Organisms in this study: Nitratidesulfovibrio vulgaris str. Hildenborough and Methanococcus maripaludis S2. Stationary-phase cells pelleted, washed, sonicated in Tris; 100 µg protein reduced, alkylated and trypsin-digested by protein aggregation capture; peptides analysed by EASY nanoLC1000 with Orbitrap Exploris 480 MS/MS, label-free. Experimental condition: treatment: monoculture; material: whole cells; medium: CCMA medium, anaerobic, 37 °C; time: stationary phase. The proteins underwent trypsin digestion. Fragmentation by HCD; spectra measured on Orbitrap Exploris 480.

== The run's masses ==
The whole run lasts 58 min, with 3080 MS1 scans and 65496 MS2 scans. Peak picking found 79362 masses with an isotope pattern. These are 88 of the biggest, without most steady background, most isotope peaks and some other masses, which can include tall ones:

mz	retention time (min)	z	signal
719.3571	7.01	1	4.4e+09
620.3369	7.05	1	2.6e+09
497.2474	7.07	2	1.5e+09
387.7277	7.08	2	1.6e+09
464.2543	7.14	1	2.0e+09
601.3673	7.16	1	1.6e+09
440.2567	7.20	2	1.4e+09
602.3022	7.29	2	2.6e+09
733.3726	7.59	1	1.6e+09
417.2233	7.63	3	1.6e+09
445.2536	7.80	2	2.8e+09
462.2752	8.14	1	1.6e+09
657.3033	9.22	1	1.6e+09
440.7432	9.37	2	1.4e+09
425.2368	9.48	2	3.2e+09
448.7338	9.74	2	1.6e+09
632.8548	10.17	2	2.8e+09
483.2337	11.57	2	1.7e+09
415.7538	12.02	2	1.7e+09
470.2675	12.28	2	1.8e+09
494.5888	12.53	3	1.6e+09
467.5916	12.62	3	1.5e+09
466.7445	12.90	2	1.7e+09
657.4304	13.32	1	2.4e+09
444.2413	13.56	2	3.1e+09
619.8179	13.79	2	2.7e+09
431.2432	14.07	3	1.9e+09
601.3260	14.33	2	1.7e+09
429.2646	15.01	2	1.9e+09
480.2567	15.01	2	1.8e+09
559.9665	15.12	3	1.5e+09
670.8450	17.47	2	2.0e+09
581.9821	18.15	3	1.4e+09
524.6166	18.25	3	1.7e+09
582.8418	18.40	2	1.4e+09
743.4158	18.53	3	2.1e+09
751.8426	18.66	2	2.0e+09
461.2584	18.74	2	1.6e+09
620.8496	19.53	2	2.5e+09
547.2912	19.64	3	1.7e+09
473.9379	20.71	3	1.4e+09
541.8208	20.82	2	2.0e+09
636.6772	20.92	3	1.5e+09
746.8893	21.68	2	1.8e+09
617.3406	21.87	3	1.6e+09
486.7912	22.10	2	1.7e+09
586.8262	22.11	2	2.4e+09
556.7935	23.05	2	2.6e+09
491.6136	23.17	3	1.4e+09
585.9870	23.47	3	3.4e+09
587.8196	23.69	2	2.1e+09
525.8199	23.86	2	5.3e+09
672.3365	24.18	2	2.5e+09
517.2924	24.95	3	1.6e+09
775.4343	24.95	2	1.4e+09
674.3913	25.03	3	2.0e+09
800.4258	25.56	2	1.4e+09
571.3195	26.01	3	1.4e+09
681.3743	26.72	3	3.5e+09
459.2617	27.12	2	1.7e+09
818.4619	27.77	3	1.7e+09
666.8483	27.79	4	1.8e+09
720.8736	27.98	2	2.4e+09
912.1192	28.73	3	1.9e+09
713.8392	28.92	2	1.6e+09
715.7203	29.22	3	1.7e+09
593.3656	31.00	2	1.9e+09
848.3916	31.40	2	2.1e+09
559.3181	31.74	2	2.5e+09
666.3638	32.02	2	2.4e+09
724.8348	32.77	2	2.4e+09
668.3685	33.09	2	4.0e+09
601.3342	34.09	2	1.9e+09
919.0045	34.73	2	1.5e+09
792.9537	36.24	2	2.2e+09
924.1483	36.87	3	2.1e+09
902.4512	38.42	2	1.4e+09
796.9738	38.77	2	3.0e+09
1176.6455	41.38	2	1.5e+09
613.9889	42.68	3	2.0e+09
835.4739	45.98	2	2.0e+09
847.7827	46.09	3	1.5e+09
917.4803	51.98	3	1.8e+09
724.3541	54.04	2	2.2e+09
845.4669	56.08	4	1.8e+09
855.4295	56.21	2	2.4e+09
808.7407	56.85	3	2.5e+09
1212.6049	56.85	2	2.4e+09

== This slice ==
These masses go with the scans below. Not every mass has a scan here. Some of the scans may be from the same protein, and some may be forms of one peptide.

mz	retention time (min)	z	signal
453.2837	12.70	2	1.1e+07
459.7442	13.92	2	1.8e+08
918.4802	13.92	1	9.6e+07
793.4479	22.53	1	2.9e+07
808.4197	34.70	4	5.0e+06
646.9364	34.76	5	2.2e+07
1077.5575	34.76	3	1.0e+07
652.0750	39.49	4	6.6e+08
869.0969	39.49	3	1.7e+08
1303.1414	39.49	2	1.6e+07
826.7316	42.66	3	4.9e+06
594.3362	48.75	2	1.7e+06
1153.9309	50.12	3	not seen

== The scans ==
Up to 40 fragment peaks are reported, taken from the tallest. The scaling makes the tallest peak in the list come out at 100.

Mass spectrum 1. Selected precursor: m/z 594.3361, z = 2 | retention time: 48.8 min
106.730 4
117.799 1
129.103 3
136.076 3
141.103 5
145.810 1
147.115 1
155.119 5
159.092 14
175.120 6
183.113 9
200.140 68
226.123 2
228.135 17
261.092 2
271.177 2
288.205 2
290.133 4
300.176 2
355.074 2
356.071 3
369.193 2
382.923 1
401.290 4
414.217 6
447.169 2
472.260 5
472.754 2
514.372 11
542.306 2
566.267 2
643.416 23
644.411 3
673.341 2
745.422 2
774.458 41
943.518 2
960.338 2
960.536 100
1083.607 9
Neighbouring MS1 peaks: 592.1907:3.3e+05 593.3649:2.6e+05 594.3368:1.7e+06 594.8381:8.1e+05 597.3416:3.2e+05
Top candidate: NIWMEILLR, secure, 99%
From: Serine/threonine dehydratase, pyridoxal-phosphate attachment site (MMP0967, Q6LYM3)
Fragment annotation:
175.120	y1
288.205	y2
401.290	y3
514.372	y4
643.416	y5
774.458	y6
960.536	y7
228.135	b2
414.217	b3
271.177	y2-NH3
943.518	y7-NH3
472.260	y7-NH3++
200.140	a2
261.092	int(ME)
447.169	int(WME)
159.092	imm W

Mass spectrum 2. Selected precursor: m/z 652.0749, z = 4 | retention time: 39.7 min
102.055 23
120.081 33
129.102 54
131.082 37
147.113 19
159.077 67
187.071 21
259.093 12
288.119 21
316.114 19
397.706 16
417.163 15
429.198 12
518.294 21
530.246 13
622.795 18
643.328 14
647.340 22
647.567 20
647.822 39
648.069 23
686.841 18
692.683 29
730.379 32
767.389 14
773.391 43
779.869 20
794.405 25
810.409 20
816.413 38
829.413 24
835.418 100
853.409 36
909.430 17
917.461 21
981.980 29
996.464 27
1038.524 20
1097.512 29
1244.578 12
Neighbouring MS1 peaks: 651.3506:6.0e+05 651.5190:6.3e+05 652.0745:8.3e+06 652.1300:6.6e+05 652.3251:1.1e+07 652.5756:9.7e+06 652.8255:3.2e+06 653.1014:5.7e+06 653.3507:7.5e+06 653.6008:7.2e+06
Top candidate: TGEELIEKFADKFTSDFEENKK, secure, 99%
From: Small ribosomal subunit protein eS17 (rps17e, Q6LZP7)
Fragment annotation:
147.113	y1
518.294	y4
647.340	y5
794.405	y6
397.706	y6++
909.430	y7
996.464	y8
1097.512	y9
1244.578	y10
622.795	y10++
686.841	y11++
779.869	y13++
853.409	y14++
917.461	y15++
981.980	y16++
1038.524	y17++
692.683	y17+++
730.379	y18+++
773.391	y19+++
816.413	y20+++
835.418	y21+++
159.077	b2
288.119	b3
417.163	b4
530.246	b5
643.328	b6
129.102	y1-H2O
131.082	a2
647.567	parent-H2O++++
647.822	parent-NH3++++
187.071	int(GE)
259.093	int(EE)
316.114	int(GEE)
429.198	int(GEEL)
102.055	imm E
120.081	imm F
648.069	parent-NH3++++ isotope

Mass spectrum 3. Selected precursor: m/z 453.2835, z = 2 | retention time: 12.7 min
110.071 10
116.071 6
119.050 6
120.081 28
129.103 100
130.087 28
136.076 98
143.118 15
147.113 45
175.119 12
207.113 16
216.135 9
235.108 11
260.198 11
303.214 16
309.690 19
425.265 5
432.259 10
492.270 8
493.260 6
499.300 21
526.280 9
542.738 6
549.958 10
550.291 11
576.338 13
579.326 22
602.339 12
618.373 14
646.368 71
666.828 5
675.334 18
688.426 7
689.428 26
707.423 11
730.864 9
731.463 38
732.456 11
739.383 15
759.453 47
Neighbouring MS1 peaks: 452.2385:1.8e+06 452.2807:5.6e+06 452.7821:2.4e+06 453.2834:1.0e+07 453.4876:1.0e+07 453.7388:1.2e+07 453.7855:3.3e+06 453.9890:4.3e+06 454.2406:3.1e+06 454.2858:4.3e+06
Top candidate: IRQTFIK, uncertain, 40%
From: Small ribosomal subunit protein eS17 (rps17e, Q6LZP7), if the peptide is right
Fragment annotation:
147.113	y1
260.198	y2
499.300	b4
646.368	b5
759.453	b6
129.103	y1-H2O
130.087	y1-NH3
618.373	a5
731.463	a6
120.081	imm F

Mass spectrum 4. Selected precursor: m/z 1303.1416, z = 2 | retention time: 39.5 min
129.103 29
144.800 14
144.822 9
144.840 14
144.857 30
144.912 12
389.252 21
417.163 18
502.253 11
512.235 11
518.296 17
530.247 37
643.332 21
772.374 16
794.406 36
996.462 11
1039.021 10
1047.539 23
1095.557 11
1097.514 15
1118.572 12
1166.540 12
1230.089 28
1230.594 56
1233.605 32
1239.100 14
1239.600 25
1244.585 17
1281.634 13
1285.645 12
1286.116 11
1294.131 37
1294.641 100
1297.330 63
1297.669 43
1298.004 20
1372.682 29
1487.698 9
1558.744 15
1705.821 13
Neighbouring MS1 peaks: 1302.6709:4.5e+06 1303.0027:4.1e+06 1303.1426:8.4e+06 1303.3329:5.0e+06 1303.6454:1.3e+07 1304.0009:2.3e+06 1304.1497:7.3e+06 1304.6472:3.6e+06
Same neutral mass as scan 2, in a different charge state and at about the same time. The peaks in common include that scan's b4, b5, b6, y4, y6, y8, y9 and y10.
Top candidate: TGEELIEKFADKFTSDFEENKK, secure, 99%
From: Small ribosomal subunit protein eS17 (rps17e, Q6LZP7)
Fragment annotation:
389.252	y3
518.296	y4
794.406	y6
996.462	y8
1097.514	y9
1244.585	y10
1372.682	y11
1487.698	y12
1558.744	y13
1705.821	y14
417.163	b4
530.247	b5
643.332	b6
772.374	b7
1047.539	b9
1118.572	b10
1233.605	b11
1230.089	b21++
129.103	y1-H2O
512.235	b5-H2O
502.253	a5
1294.131	parent-H2O++
1230.594	b21++ isotope
1294.641	parent-H2O++ isotope

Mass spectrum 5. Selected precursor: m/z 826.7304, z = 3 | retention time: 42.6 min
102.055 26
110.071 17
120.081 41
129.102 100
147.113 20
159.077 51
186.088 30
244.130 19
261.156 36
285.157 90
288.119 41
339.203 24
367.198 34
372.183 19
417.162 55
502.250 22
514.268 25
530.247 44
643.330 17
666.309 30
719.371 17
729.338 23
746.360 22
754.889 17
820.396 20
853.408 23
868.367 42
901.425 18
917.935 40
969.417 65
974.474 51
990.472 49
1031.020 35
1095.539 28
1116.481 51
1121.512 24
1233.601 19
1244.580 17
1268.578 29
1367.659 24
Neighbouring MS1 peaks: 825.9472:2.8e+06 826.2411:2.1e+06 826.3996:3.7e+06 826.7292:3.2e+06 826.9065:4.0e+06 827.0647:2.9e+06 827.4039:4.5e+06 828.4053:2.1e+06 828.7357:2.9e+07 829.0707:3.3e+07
Top candidate: TGEELIEKFADKFTSDFEENK at M+1, secure, 99%
From: Small ribosomal subunit protein eS17 (rps17e, Q6LZP7)
Fragment annotation:
147.113	y1
261.156	y2
666.309	y5
868.367	y7
969.417	y8
1116.481	y9
1244.580	y10
853.408	y14++
917.935	y15++
974.474	y16++
1031.020	y17++
1095.539	y18++
159.077	b2
288.119	b3
417.162	b4
530.247	b5
643.330	b6
1233.601	b11
754.889	b13++
129.102	y1-H2O
244.130	y2-NH3
502.250	a5
820.396	parent-H2O+++
102.055	imm E
120.081	imm F

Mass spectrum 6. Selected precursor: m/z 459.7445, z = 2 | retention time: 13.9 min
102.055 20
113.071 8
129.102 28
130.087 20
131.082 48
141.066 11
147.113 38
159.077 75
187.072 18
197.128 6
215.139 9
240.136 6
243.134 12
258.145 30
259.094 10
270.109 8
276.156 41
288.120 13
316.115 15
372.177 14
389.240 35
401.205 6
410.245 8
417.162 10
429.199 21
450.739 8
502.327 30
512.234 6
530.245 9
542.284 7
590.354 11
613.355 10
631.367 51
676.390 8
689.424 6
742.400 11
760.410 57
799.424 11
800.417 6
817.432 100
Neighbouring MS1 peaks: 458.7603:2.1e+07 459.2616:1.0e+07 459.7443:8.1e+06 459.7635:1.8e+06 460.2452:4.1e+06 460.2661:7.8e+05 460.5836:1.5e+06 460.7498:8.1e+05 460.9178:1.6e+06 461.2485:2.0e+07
Compared with scan 2, the neutral mass is about 1686.80 Da lighter. Recurring here: scan 2's b2, b3, b4, b5 and y1.
Top candidate: TGEELIEK, secure, 99%
From: Small ribosomal subunit protein eS17 (rps17e, Q6LZP7)
Fragment annotation:
147.113	y1
276.156	y2
389.240	y3
502.327	y4
631.367	y5
760.410	y6
817.432	y7
159.077	b2
288.120	b3
417.162	b4
530.245	b5
129.102	y1-H2O
130.087	y1-NH3
258.145	y2-H2O
613.355	y5-H2O
742.400	y6-H2O
799.424	y7-H2O
141.066	b2-H2O
270.109	b3-H2O
512.234	b5-H2O
131.082	a2
450.739	parent-H2O++
187.072	int(GE)
215.139	int(EL-CO)
243.134	int(EL)
259.094	int(EE)
316.115	int(GEE)
372.177	int(EEL)
429.199	int(GEEL)
102.055	imm E

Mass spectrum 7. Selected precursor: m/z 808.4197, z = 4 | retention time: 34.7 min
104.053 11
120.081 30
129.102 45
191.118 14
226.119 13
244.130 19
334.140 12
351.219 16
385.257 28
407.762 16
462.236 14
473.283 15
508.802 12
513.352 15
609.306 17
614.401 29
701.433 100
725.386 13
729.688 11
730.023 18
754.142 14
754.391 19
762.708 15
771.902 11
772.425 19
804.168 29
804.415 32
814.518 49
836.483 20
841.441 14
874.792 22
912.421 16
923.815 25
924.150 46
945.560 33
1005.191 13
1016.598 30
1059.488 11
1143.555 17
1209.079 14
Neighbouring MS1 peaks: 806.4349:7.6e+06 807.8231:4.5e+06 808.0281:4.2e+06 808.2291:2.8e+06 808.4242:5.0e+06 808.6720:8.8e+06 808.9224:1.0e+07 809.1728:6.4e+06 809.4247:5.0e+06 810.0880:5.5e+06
Top candidate: FADKFTSDFEENKKAVEEVAMISTKPLR, secure, 99%
From: Small ribosomal subunit protein eS17 (rps17e, Q6LZP7)
Fragment annotation:
385.257	y3
513.352	y4
614.401	y5
701.433	y6
351.219	y6++
814.518	y7
407.762	y7++
945.560	y8
473.283	y8++
1016.598	y9
508.802	y9++
772.425	y14++
836.483	y15++
874.792	y23+++
923.815	y24+++
334.140	b3
462.236	b4
609.306	b5
912.421	b8
1059.488	b9
1143.555	b20++
762.708	b20+++
1209.079	b21++
191.118	a2
804.168	parent-NH3++++
244.130	int(DK)
104.053	imm M
120.081	imm F
804.415	parent-NH3++++ isotope
924.150	y24+++ isotope

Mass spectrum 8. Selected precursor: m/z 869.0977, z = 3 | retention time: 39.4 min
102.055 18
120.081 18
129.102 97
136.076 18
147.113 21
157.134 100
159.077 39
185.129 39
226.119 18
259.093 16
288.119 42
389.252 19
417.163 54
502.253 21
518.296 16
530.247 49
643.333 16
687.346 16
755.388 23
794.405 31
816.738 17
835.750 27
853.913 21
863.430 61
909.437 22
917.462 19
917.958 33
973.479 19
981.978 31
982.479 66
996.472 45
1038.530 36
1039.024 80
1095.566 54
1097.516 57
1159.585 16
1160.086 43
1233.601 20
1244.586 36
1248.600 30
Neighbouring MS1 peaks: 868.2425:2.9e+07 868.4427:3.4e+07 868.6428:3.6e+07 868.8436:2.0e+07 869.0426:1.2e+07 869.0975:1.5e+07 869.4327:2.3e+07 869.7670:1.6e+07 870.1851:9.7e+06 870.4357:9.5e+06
The same neutral mass as scan 2, at another charge and at about the same time. Recurring here: scan 2's y6, y7, y8, y9, y10, y15++, y16++ and y17++.
Top candidate: TGEELIEKFADKFTSDFEENKK, secure, 99%
From: Small ribosomal subunit protein eS17 (rps17e, Q6LZP7)
Fragment annotation:
147.113	y1
389.252	y3
518.296	y4
794.405	y6
909.437	y7
996.472	y8
1097.516	y9
1244.586	y10
917.462	y15++
981.978	y16++
1038.530	y17++
1159.585	y19++
159.077	b2
288.119	b3
417.163	b4
530.247	b5
643.333	b6
1233.601	b11
129.102	y1-H2O
502.253	a5
863.430	parent-NH3+++
259.093	int(EE)
102.055	imm E
120.081	imm F
917.958	y15++ isotope
982.479	y16++ isotope
1039.024	y17++ isotope
1160.086	y19++ isotope

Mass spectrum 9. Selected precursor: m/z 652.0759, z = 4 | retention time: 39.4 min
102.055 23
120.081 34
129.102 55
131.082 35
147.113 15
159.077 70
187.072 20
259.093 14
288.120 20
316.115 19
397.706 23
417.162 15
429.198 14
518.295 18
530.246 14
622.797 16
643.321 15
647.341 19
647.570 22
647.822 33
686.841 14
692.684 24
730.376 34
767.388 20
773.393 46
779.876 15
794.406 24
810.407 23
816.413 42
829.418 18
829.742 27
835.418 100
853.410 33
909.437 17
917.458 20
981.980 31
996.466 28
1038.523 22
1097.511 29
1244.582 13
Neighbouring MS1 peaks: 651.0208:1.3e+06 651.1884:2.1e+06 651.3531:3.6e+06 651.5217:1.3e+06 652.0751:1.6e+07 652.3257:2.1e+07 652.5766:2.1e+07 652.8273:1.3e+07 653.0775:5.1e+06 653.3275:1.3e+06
The same neutral mass as scan 8, at another charge and at about the same time. Shared peaks include scan 8's y6, y7, y8, y9, y10, y15++, y16++ and y17++.
Top candidate: TGEELIEKFADKFTSDFEENKK, secure, 99%
From: Small ribosomal subunit protein eS17 (rps17e, Q6LZP7)
Fragment annotation:
147.113	y1
518.295	y4
647.341	y5
794.406	y6
397.706	y6++
909.437	y7
996.466	y8
1097.511	y9
1244.582	y10
622.797	y10++
686.841	y11++
779.876	y13++
853.410	y14++
917.458	y15++
981.980	y16++
1038.523	y17++
692.684	y17+++
730.376	y18+++
773.393	y19+++
816.413	y20+++
835.418	y21+++
159.077	b2
288.120	b3
417.162	b4
530.246	b5
129.102	y1-H2O
131.082	a2
647.570	parent-H2O++++
647.822	parent-NH3++++
187.072	int(GE)
259.093	int(EE)
316.115	int(GEE)
429.198	int(GEEL)
102.055	imm E
120.081	imm F

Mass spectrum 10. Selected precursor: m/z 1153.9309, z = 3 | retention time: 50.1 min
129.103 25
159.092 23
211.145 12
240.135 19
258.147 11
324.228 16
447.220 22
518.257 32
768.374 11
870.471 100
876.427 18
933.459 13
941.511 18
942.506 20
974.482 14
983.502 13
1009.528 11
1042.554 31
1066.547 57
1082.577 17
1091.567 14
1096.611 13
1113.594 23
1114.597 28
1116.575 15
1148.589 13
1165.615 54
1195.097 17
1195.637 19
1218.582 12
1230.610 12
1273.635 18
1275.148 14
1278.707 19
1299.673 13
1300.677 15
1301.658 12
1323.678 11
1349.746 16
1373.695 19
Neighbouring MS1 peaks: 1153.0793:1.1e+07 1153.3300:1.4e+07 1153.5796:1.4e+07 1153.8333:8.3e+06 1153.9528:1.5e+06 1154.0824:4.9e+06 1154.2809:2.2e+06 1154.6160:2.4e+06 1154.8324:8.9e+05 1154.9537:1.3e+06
Top candidate: no confident match

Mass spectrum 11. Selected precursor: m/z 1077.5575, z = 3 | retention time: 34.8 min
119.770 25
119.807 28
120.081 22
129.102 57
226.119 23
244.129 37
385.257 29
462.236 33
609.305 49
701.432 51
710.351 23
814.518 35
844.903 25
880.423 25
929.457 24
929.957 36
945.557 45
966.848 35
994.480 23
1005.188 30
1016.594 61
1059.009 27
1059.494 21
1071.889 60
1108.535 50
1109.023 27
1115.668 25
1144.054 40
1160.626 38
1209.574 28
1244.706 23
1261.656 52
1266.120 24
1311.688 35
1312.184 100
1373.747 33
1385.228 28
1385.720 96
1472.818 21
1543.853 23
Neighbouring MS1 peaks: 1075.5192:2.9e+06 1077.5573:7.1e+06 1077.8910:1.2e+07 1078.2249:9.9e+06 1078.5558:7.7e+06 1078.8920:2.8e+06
The same neutral mass as scan 7, at another charge and at about the same time. Recurring here: scan 7's b4, b5, y3, y6, y7, y8 and y9.
Top candidate: FADKFTSDFEENKKAVEEVAMISTKPLR, secure, 99%
From: Small ribosomal subunit protein eS17 (rps17e, Q6LZP7)
Fragment annotation:
385.257	y3
701.432	y6
814.518	y7
945.557	y8
1016.594	y9
1115.668	y10
1244.706	y11
1373.747	y12
1472.818	y13
1543.853	y14
1311.688	y23++
462.236	b4
609.305	b5
710.351	b6
929.457	b16++
244.129	int(DK)
120.081	imm F
929.957	b16++ isotope
1312.184	y23++ isotope

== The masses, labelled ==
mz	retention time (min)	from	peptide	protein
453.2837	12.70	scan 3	IRQTFIK (only a guess)	rps17e, if the peptide is right
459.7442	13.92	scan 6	TGEELIEK	rps17e
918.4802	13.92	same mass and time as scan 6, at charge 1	TGEELIEK	rps17e
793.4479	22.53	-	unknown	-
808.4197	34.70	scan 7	FADKFTSDFEENKKAVEEVAMISTKPLR	rps17e
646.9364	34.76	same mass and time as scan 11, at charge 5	FADKFTSDFEENKKAVEEVAMISTKPLR	rps17e
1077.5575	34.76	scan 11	FADKFTSDFEENKKAVEEVAMISTKPLR	rps17e
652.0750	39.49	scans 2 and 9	TGEELIEKFADKFTSDFEENKK	rps17e
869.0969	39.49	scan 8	TGEELIEKFADKFTSDFEENKK	rps17e
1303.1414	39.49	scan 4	TGEELIEKFADKFTSDFEENKK	rps17e
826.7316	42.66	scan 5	TGEELIEKFADKFTSDFEENK at M+1	rps17e
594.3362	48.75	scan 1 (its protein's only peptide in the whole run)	NIWMEILLR	Serine/threonine dehydratase, pyridoxal-phosphate attachment site (Q6LYM3) (rests on one peptide)
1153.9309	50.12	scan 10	unknown	-

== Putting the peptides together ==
- Scans 2, 4, 5, 6, 7, 8, 9 and 11: 4 peptides of Small ribosomal subunit protein eS17 (rps17e, Q6LZP7). These scans cover residues 12-47 of its 63 residues. Scan 3 may belong here too.